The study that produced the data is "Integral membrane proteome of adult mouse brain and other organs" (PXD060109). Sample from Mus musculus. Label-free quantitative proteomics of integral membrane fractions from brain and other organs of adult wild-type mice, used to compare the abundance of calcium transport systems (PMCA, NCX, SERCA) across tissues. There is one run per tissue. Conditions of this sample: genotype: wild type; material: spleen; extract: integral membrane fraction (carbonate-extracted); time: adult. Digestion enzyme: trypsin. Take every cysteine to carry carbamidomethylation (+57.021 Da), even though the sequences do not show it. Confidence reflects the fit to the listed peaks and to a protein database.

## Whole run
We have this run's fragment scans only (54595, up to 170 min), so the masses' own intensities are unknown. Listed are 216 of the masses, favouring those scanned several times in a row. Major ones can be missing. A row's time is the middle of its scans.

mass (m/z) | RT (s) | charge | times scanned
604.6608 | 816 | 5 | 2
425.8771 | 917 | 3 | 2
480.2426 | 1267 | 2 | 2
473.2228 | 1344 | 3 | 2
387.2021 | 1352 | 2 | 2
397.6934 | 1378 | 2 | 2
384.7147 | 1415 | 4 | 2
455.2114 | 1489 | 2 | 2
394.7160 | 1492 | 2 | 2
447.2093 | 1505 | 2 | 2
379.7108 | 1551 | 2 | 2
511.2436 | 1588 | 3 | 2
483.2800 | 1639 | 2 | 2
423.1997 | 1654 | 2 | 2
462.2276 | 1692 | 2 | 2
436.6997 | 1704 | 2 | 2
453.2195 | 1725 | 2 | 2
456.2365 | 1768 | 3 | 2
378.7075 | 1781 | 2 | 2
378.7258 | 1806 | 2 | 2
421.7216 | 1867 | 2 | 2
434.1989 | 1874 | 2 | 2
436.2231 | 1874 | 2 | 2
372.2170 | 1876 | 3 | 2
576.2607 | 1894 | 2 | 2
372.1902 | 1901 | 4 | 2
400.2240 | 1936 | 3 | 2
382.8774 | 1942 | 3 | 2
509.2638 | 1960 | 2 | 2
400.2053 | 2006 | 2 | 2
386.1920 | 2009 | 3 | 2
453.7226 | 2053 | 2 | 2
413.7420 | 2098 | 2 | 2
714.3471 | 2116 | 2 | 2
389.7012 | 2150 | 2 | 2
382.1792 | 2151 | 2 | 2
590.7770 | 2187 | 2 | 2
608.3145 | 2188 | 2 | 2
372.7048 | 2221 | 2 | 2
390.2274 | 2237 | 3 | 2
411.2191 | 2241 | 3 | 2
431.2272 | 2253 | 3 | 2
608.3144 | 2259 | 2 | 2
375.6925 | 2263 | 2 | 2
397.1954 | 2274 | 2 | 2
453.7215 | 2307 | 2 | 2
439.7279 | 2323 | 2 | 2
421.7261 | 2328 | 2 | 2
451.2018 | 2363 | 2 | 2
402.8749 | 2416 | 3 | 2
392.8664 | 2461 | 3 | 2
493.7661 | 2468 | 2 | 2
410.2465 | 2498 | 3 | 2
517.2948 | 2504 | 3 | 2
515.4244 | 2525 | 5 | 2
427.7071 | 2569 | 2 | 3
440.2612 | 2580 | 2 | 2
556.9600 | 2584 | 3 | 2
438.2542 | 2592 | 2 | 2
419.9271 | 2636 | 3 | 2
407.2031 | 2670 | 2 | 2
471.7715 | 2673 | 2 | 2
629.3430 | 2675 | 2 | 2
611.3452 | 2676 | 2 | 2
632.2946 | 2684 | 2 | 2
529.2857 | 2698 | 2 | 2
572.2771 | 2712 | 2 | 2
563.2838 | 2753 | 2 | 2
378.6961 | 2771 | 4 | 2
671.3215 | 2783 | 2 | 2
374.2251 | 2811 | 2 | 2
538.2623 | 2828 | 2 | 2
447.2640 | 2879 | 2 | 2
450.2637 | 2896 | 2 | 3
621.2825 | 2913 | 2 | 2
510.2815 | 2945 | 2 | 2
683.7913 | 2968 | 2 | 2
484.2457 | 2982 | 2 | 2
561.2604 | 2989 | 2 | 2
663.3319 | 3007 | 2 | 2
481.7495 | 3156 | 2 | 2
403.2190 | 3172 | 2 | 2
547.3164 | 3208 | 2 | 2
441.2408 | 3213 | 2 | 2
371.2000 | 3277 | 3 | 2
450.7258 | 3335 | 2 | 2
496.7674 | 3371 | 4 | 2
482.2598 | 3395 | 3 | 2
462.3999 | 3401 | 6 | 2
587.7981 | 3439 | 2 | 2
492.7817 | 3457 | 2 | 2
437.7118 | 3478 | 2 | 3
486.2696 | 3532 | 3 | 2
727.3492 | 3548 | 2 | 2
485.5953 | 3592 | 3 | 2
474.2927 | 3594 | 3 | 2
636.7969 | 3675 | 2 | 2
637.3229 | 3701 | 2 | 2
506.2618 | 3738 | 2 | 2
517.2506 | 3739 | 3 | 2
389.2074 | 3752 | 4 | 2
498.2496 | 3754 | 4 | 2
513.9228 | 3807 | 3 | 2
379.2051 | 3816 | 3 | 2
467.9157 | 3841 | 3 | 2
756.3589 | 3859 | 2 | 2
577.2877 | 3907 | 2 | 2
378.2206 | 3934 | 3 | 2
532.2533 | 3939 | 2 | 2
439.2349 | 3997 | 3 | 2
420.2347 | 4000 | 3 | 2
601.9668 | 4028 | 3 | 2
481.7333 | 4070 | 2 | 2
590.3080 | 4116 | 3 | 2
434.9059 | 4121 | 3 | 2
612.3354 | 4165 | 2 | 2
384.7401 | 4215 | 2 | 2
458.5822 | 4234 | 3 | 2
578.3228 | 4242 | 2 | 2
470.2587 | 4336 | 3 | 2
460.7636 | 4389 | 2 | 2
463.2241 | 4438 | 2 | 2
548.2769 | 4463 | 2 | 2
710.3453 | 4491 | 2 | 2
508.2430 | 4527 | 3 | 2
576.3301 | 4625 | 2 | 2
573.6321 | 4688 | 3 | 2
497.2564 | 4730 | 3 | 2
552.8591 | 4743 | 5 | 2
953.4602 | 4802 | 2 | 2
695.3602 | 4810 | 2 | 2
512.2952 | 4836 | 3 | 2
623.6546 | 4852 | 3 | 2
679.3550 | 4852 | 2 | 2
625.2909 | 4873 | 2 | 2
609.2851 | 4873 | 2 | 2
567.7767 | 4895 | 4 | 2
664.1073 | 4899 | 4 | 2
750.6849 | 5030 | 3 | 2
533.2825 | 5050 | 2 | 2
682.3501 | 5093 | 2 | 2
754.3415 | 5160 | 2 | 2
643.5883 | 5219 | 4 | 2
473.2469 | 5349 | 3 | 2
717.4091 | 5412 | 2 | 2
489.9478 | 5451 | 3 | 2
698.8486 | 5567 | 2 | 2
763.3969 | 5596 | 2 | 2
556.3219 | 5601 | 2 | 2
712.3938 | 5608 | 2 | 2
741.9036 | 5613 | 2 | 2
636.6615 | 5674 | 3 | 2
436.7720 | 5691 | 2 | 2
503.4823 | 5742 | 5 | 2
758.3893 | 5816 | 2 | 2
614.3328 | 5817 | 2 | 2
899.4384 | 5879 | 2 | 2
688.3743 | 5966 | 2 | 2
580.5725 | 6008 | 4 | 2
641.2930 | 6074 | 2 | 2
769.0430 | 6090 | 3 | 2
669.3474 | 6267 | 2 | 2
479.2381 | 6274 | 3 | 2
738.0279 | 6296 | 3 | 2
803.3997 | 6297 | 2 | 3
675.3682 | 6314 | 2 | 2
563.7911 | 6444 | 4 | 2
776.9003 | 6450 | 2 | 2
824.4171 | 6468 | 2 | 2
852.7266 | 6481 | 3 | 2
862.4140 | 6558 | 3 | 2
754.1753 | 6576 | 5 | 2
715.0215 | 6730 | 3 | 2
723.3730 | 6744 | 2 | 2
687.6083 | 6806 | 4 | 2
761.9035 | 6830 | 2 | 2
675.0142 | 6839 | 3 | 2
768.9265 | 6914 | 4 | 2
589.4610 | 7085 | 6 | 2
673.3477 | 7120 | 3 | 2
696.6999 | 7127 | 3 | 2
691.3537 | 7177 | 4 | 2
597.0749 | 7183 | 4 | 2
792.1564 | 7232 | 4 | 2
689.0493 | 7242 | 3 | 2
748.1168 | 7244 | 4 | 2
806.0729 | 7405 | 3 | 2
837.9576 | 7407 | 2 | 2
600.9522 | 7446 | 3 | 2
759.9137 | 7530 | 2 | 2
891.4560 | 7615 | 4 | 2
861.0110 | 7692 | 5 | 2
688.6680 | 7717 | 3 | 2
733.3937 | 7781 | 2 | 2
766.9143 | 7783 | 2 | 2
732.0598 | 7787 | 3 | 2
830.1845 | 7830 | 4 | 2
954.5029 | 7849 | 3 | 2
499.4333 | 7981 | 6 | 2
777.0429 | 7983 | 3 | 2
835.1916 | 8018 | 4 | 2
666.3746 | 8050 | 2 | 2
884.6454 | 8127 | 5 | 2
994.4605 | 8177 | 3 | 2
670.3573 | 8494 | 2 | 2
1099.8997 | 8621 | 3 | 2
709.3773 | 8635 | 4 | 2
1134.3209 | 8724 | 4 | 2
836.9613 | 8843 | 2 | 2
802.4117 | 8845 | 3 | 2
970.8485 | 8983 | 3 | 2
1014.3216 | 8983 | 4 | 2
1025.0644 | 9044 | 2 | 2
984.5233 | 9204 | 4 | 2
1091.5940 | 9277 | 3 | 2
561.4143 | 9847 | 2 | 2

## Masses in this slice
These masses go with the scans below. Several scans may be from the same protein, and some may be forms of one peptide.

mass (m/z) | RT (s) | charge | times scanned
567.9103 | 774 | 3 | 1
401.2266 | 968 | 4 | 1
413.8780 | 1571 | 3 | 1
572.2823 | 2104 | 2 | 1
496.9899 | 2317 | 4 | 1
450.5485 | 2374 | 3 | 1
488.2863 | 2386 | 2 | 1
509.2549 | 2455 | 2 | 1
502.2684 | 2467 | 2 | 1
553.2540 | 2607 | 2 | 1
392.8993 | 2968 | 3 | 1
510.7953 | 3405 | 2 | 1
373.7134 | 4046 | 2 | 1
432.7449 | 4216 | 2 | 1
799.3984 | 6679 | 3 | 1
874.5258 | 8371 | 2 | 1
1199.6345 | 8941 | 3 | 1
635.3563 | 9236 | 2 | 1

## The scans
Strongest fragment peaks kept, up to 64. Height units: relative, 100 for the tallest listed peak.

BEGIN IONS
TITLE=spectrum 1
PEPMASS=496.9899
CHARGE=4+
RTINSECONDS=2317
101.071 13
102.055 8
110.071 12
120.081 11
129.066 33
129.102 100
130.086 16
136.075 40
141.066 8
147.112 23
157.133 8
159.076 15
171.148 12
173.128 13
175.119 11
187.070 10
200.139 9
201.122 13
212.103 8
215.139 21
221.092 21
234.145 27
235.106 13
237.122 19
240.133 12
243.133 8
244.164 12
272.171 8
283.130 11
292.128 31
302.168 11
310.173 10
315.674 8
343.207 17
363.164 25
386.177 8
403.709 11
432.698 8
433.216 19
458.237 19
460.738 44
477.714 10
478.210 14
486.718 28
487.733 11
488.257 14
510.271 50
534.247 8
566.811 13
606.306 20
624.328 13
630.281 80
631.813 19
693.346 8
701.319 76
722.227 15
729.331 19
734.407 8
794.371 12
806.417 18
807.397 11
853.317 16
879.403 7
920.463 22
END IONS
Peak assignments: none made
Proposed sequence: unknown

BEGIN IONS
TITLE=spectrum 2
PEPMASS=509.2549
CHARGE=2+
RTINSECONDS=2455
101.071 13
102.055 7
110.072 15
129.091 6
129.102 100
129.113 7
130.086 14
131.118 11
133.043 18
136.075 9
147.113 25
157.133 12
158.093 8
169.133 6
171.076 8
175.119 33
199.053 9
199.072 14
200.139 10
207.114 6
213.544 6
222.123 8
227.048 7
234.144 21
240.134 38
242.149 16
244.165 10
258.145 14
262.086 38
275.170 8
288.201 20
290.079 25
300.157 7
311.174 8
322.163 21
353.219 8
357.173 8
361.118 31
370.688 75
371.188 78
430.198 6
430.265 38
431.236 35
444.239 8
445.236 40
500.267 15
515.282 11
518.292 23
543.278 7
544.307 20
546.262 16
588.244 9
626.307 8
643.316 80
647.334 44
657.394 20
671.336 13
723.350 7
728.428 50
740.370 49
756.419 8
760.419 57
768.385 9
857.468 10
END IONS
Peak assignments: 102.055: immonium E, 129.102: y1-H2O, 130.086: y1-NH3, 133.043: a1, 147.113: y1, 234.144: y2, 262.086: a2, 290.079: b2, 361.118: b3, 430.265: y4, 544.307: y5, 588.244: b5, 657.394: y6, 728.428: y7, 857.468: y8
Proposed sequence: CEAINPVSK, confident
From: T-cell surface antigen CD2 (Cd2, P08920)

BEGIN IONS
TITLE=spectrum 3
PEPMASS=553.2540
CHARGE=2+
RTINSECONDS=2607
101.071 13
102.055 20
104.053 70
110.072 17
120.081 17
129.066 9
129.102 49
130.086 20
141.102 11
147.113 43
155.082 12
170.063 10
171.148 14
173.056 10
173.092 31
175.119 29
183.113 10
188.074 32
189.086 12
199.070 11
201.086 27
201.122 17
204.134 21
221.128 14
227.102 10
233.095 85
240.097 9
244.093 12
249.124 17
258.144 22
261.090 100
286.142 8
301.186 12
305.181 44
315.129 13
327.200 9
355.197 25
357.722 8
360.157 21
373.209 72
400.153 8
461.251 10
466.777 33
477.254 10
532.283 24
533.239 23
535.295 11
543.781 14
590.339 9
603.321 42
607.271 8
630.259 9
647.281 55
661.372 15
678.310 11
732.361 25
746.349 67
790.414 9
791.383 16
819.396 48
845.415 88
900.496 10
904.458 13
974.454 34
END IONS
Peak assignments: 102.055: immonium E, 104.053: immonium M, 129.102: y1-H2O, 130.086: y1-NH3, 147.113: y1, 227.102: PE internal, 233.095: a2, 258.144: y2-H2O, 261.090: b2, 355.197: y3-H2O, 360.157: b3, 373.209: y3, 533.239: y4, 630.259: y5-NH3, 647.281: y5, 746.349: y6, 845.415: y7, 974.454: y8
Proposed sequence: MEVVNCPEK, confident
From: T-cell surface antigen CD2 (Cd2, P08920)

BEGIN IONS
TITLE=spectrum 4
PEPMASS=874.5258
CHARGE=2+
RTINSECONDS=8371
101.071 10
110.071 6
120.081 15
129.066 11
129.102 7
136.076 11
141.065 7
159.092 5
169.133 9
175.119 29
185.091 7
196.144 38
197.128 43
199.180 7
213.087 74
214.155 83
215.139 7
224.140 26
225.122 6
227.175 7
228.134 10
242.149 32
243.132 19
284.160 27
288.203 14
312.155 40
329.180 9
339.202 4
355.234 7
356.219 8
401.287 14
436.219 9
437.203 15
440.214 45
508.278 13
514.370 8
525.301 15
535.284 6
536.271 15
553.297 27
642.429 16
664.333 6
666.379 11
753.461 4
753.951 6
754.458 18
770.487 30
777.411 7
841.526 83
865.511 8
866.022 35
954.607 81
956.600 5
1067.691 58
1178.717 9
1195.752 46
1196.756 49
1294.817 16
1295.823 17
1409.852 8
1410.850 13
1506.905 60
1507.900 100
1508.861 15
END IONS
Peak assignments: 101.071: a1, 175.119: y1, 185.091: PD-CO internal, 199.180: LL-CO internal, 213.087: PD internal, 214.155: a2, 224.140: b2-H2O, 225.122: b2-NH3, 227.175: LL internal, 228.134: VQ internal, 242.149: b2, 288.203: y2, 312.155: PDV internal, 339.202: b3, 355.234: QLL internal, 401.287: y3, 436.219: b4-H2O, 437.203: b4-NH3, 440.214: PDVQ internal, 514.370: y4, 525.301: a5, 535.284: b5-H2O, 536.271: b5-NH3, 553.297: b5, 642.429: y5, 664.333: b6-NH3, 666.379: PDVQLL internal, 753.461: y6-NH3, 753.951: y13 2+, 770.487: y6, 777.411: b7-NH3, 841.526: y7, 865.511: precursor-H2O 2+, 954.607: y8, 1067.691: y9, 1178.717: y10-NH3, 1195.752: y10, 1196.756: y10 M+1, 1294.817: y11, 1295.823: y11 M+1, 1409.852: y12, 1410.850: y12 M+1, 1506.905: y13, 1507.900: y13 M+1
Proposed sequence: QLPDVQLLAQQLLLR, confident
From: Prostaglandin G/H synthase 1 (Ptgs1, P22437)

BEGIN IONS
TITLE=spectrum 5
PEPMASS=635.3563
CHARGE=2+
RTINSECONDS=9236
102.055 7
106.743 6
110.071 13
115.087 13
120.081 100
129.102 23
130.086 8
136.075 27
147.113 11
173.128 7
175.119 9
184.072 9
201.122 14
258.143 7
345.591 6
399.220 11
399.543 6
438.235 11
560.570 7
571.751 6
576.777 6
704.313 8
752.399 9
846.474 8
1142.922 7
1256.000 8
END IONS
Peak assignments: none made
Proposed sequence: unknown

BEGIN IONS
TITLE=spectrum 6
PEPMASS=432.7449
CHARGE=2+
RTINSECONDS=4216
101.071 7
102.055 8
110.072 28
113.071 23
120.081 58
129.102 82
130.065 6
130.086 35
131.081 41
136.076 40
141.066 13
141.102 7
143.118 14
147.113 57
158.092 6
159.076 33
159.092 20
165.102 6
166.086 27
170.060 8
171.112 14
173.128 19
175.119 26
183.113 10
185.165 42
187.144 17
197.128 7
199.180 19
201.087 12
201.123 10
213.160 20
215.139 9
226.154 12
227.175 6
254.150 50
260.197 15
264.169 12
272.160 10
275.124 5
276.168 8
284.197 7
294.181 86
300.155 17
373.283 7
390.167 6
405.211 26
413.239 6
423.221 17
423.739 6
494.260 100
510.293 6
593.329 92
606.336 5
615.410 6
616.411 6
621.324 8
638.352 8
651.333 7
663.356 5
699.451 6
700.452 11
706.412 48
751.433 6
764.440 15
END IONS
Peak assignments: 102.055: immonium E, 120.081: immonium F, 129.102: y1-H2O, 130.086: y1-NH3, 131.081: a2, 141.066: b2-H2O, 143.118: VA-CO internal, 147.113: y1, 159.076: b2, 171.112: VA internal, 185.165: LV-CO internal, 187.144: TL-CO internal, 197.128: TL-H2O internal, 201.087: AE internal, 213.160: LV internal, 215.139: TL internal, 254.150: b3-H2O, 272.160: b3, 276.168: y2-H2O, 284.197: LVA internal, 294.181: y2, 300.155: VAE internal, 405.211: y3-H2O, 413.239: LVAE internal, 423.221: y3, 423.739: precursor-H2O 2+, 494.260: y4, 593.329: y5, 706.412: y6
Proposed sequence: GTLVAEFK, confident
From: T-cell surface antigen CD2 (Cd2, P08920)

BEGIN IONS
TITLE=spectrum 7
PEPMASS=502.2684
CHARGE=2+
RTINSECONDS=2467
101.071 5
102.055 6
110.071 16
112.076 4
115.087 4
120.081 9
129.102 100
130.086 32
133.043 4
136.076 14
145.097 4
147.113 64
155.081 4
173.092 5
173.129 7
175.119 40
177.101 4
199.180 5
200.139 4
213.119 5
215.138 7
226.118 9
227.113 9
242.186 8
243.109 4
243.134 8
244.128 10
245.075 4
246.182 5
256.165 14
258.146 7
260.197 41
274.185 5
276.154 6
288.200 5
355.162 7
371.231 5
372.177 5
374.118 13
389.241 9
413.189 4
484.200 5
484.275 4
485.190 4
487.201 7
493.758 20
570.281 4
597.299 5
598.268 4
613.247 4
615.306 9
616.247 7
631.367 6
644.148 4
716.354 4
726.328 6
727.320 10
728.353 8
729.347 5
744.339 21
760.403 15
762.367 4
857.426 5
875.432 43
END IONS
Peak assignments: 102.055: immonium E, 129.102: y1-H2O, 130.086: y1-NH3, 147.113: y1, 215.138: EL-CO internal, 226.118: b2-H2O, 242.186: y2-H2O, 243.134: EL internal, 244.128: b2, 245.075: DE internal, 260.197: y2, 355.162: b3-H2O, 371.231: y3-H2O, 372.177: EEL internal, 374.118: DEE internal, 389.241: y3, 484.200: b4-H2O, 485.190: b4-NH3, 487.201: DEEL internal, 493.758: precursor-NH3 2+, 597.299: b5-H2O, 598.268: b5-NH3, 615.306: b5, 631.367: y5, 726.328: b6-H2O, 727.320: b6-NH3, 744.339: b6, 760.403: y6, 857.426: b7, 875.432: y7
Proposed sequence: KDEELEIK, confident
From: T-cell surface antigen CD2 (Cd2, P08920)

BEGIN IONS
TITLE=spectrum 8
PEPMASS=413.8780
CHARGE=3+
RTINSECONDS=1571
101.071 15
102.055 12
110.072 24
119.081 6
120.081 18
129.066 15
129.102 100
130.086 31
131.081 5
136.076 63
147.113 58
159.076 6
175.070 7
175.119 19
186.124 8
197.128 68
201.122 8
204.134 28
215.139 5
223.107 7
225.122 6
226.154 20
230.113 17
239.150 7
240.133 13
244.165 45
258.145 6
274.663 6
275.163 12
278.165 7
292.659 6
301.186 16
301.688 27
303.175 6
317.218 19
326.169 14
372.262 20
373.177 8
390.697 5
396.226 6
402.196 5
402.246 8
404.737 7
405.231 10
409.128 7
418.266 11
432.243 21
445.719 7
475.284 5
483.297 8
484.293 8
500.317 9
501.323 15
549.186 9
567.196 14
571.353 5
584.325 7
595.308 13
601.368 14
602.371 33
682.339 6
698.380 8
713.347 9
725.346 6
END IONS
Peak assignments: 102.055: immonium E, 129.102: b2 2+, 130.086: y1-NH3, 136.076: immonium Y, 147.113: y1, 186.124: y2-H2O, 204.134: y2, 317.218: y3, 432.243: y4, 595.308: y5, 682.339: y6
Proposed sequence: KKDEGSYDLGK, confident
From: Syndecan-4 (Sdc4, O35988)

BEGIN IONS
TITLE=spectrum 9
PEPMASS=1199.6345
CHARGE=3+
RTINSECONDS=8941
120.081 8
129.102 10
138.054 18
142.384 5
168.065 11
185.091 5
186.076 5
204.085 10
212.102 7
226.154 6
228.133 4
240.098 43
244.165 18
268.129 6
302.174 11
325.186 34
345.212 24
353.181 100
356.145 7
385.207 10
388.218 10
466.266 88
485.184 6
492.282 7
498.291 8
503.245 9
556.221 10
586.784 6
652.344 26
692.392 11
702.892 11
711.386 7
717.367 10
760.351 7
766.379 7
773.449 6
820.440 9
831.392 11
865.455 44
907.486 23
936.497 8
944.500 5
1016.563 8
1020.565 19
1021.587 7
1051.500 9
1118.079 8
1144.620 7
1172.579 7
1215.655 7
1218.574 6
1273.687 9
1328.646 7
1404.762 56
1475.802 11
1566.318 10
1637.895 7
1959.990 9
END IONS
Peak assignments: none made
Proposed sequence: no confident match

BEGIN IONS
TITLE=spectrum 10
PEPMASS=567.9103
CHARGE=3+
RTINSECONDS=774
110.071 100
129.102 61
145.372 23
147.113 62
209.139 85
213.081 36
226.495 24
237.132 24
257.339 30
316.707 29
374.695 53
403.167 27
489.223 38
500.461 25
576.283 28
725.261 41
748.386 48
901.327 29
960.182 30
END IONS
Peak assignments: 110.071: immonium H, 129.102: y1-H2O, 147.113: y1, 209.139: a2, 237.132: b2, 374.695: y6 2+, 489.223: y8 2+, 725.261: b6, 748.386: y6
Proposed sequence: HVEDEDNDSKEQEK, probable
From: Ceramide kinase (Cerk, Q8K4Q7)

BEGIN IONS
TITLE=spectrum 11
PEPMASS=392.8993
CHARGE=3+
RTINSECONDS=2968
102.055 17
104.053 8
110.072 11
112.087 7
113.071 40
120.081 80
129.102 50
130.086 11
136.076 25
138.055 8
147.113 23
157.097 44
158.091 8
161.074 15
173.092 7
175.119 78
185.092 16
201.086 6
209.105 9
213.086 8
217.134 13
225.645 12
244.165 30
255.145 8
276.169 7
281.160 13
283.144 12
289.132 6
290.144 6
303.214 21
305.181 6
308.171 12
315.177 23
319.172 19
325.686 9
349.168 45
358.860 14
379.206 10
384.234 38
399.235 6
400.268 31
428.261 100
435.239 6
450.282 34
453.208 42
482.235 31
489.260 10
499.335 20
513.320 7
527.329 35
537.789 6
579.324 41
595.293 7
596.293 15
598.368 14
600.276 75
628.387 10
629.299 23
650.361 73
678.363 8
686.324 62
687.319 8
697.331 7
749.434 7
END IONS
Peak assignments: 102.055: immonium E, 112.087: immonium R-NH3, 120.081: immonium F, 158.091: b3 2+, 175.119: y1, 217.134: y3-NH3 2+, 225.645: y3 2+, 281.160: y4-H2O 2+, 303.214: y2, 315.177: b3, 325.686: y5 2+, 400.268: a4, 428.261: b4, 450.282: y3, 499.335: a5, 527.329: b5, 579.324: y4, 598.368: b6, 650.361: y5, 749.434: y6
Proposed sequence: RGTLVAEFKR, confident
From: T-cell surface antigen CD2 (Cd2, P08920)
Looks chimeric with: VGFYGSR [z=2] - 157.097: b2, 319.172: y3, 482.235: y4, 629.299: y5, 686.324: y6

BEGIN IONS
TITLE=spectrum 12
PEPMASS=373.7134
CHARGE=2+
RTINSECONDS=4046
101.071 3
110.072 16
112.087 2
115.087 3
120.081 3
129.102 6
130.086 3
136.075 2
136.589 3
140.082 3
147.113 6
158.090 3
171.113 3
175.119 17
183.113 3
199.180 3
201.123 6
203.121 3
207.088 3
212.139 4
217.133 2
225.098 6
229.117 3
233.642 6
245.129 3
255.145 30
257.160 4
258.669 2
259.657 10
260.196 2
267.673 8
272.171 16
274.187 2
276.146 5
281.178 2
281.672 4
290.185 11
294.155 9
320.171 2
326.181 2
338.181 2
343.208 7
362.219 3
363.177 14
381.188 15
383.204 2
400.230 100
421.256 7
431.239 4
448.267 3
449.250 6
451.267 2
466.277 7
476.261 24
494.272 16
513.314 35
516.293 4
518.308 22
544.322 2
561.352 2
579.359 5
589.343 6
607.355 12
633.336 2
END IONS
Peak assignments: none made
Proposed sequence: no reliable match

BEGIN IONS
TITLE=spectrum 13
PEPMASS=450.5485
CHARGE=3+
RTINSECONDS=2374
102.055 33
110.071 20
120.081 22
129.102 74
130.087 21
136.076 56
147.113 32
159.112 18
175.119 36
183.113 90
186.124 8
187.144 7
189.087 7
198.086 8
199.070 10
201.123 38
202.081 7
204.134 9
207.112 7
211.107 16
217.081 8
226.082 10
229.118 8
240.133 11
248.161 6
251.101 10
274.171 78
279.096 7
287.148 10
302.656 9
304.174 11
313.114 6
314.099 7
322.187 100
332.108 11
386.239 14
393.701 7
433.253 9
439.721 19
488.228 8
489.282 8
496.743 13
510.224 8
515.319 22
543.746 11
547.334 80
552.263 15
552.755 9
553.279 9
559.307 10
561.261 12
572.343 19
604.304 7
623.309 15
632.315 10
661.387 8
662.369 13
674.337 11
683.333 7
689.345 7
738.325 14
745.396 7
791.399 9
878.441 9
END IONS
Peak assignments: 102.055: a1, 120.081: immonium F, 175.119: y1, 189.087: SE-CO internal, 199.070: SE-H2O internal, 201.123: a2, 202.081: NS internal, 211.107: b2-H2O, 217.081: SE internal, 229.118: b2, 274.171: y4 2+, 304.174: y2-H2O, 314.099: SED-H2O internal, 322.187: y2, 332.108: SED internal, 433.253: y3-NH3, 439.721: y7 2+, 488.228: y8-NH3 2+, 496.743: y8 2+, 547.334: y4, 552.263: y9-H2O 2+, 552.755: y9-NH3 2+, 561.261: y9 2+, 791.399: y6, 878.441: y7
Proposed sequence: EVENSEDPKFR, confident
From: Vinculin (Vcl, Q64727)

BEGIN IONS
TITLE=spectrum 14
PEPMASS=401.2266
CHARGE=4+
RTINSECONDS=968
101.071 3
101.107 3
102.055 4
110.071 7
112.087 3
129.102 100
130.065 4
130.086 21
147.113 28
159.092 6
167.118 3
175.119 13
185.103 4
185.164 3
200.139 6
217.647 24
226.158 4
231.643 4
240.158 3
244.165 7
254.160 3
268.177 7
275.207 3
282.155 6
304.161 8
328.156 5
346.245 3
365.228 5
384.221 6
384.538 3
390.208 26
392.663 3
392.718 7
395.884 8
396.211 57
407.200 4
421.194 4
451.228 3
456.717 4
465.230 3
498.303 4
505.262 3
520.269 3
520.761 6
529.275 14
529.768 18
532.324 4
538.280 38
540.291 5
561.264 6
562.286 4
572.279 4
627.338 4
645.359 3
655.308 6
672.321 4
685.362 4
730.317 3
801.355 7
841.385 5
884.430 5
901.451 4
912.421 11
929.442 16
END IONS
Peak assignments: 101.071: immonium Q, 101.107: a1, 110.071: immonium H, 112.087: immonium R-NH3, 129.102: y1-H2O, 130.086: y1-NH3, 147.113: y1, 231.643: b4-NH3 2+, 240.158: b4 2+, 268.177: b2-NH3, 365.228: b3-NH3, 505.262: y9-NH3 2+, 540.291: y4, 562.286: y10 2+
Proposed sequence: KRPPPSGTQIHQQK, possible
From: T-cell surface antigen CD2 (Cd2, P08920), if the peptide is right

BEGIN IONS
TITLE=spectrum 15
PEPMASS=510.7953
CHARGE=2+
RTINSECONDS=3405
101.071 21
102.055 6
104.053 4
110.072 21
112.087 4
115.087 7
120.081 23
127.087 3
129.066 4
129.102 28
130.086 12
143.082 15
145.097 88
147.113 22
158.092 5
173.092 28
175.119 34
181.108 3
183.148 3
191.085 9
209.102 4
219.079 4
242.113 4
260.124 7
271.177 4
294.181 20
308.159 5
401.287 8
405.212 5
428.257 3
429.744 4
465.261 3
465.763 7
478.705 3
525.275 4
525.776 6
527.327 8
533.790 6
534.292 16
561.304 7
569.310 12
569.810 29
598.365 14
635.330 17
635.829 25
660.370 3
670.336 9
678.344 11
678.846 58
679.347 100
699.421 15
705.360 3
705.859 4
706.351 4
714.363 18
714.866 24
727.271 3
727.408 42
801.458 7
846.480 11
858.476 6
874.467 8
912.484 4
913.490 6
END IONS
Relative to scan 11, this peptide measures about 156.10 Da lighter. Shared peaks include that scan's b4, b5 and b6. Moved by the same mass: scan 11's y2 to 147.113 (y1 here), y3 to 294.181 (y2 here).
Peak assignments: 102.055: immonium E, 112.087: immonium R-NH3, 120.081: immonium F, 129.102: y1-H2O, 130.086: y1-NH3, 147.113: y1, 294.181: y2, 405.212: y3-H2O, 428.257: b4, 527.327: b5, 598.365: b6, 727.408: b7, 846.480: y8-H2O, 874.467: b8
Proposed sequence: RGTLVAEFK, confident
From: T-cell surface antigen CD2 (Cd2, P08920)

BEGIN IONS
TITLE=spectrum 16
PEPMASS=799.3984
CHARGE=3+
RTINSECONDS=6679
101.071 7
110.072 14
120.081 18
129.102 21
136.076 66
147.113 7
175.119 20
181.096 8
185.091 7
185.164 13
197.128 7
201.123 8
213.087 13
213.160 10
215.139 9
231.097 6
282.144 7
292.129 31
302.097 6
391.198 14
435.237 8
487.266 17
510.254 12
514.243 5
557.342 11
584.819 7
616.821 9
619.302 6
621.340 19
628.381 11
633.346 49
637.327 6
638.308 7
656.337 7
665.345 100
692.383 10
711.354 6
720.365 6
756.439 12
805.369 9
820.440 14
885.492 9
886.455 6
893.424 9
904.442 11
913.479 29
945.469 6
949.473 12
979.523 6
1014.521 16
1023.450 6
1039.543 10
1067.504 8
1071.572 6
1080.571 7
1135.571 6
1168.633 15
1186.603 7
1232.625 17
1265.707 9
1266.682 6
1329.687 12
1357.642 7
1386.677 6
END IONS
Peak assignments: 101.071: immonium Q, 136.076: immonium Y, 175.119: y1, 185.091: PS internal, 185.164: VL-CO internal, 213.160: VL internal, 282.144: PPS internal, 292.129: b2, 302.097: DGE internal, 391.198: b3, 435.237: y3, 510.254: PPSVE internal, 557.342: y5-CH4SO, 584.819: y11-CH4SO 2+, 616.821: y11 2+, 619.302: b5, 621.340: y5, 628.381: y6-CH4SO, 633.346: y12-CH4SO 2+, 656.337: y12-H2O 2+, 665.345: y12 2+, 692.383: y6, 756.439: y7-CH4SO, 805.369: b7, 820.440: y7, 904.442: b8, 949.473: y8, 1067.504: b9, 1071.572: y10-CH4SO, 1135.571: y10, 1168.633: y11-CH4SO, 1232.625: y11, 1329.687: y12
Proposed sequence: YQVLDGEVYPPSVEQASVLM(ox)R, confident
From: Prostaglandin G/H synthase 1 (Ptgs1, P22437)

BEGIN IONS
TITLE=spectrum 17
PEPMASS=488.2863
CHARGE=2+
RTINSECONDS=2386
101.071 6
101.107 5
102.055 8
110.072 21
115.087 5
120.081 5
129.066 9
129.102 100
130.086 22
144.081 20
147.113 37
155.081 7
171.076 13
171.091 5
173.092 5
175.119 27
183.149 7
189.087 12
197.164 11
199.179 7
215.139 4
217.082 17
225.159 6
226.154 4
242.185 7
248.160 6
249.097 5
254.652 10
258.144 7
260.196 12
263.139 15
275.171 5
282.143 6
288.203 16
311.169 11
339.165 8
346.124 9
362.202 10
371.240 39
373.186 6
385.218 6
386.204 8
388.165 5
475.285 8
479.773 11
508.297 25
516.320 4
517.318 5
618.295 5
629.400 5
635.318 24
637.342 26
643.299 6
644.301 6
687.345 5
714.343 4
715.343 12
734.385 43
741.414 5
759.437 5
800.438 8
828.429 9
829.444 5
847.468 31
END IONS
Peak assignments: 101.107: a1, 129.102: y1-H2O, 130.086: y1-NH3, 147.113: y1, 225.159: b2-NH3, 242.185: b2, 248.160: y2, 362.202: y3, 373.186: LVC internal, 388.165: CLN internal, 475.285: y4, 479.773: precursor-NH3 2+, 618.295: y5-NH3, 635.318: y5, 734.385: y6, 847.468: y7
Proposed sequence: KLVCLNTK, confident
From: Prostaglandin G/H synthase 1 (Ptgs1, P22437)

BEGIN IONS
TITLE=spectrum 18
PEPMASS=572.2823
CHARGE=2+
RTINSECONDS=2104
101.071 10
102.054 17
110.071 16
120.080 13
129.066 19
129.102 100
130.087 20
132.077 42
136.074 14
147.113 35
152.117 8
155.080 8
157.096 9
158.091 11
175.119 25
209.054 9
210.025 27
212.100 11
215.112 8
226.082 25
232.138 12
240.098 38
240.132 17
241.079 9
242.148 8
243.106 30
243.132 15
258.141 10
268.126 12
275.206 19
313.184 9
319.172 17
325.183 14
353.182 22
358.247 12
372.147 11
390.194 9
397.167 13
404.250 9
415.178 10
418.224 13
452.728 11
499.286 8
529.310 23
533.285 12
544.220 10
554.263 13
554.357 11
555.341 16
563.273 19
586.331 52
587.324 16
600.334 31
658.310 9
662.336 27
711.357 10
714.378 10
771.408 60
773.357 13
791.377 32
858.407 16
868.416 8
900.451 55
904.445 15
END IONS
Peak assignments: 101.071: immonium Q, 102.054: immonium E, 129.102: y1-H2O, 130.087: y1-NH3, 147.113: y1, 212.100: a2, 240.098: b2, 258.141: y4-H2O 2+, 275.206: y2, 325.183: a3, 353.182: b3, 404.250: y3, 452.728: y7 2+, 533.285: y4, 563.273: precursor-H2O 2+, 662.336: y5, 773.357: y6-H2O, 791.377: y6
Proposed sequence: (pyro)-QQLEEEEKK, probable
From: Ceramide kinase (Cerk, Q8K4Q7)
Looks chimeric with: NQEGQGPLSGR [z=2] - 175.119: y1, 319.172: y3, 529.310: y5, 586.331: y6, 771.408: y8, 900.451: y9

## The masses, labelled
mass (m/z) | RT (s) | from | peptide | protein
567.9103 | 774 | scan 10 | HVEDEDNDSKEQEK | Cerk
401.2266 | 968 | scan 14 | KRPPPSGTQIHQQK (uncertain) | Cd2, if the peptide is right
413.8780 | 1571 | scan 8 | KKDEGSYDLGK | Sdc4
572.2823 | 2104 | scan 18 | (pyro)-QQLEEEEKK | Cerk
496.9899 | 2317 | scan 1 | no label | -
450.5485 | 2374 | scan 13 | EVENSEDPKFR | Vcl
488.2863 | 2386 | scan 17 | KLVCLNTK | Ptgs1
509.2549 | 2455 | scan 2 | CEAINPVSK | Cd2
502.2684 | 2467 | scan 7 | KDEELEIK | Cd2
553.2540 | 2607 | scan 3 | MEVVNCPEK | Cd2
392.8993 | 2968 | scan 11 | RGTLVAEFKR | Cd2
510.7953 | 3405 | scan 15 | RGTLVAEFK | Cd2
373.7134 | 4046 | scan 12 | no label | -
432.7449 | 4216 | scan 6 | GTLVAEFK | Cd2
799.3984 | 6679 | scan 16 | YQVLDGEVYPPSVEQASVLM(ox)R | Ptgs1
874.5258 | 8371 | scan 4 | QLPDVQLLAQQLLLR | Ptgs1
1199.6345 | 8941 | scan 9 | no label | -
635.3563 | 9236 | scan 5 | no label | -

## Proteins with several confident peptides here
- Scans 2, 3, 6, 7, 11 and 15: 6 peptides of T-cell surface antigen CD2 (Cd2, P08920). These scans cover residues 57-66, 180-188, 192-200 and 239-246 of its 344 residues. Scan 14 may belong here too.
- Scans 4, 16 and 17: 3 peptides of Prostaglandin G/H synthase 1 (Ptgs1, P22437). These scans cover residues 172-186, 256-276 and 568-575 of its 602 residues.
- Scans 10 and 18: 2 peptides of Ceramide kinase (Cerk, Q8K4Q7). These scans cover residues 359-367 and 464-477 of its 531 residues.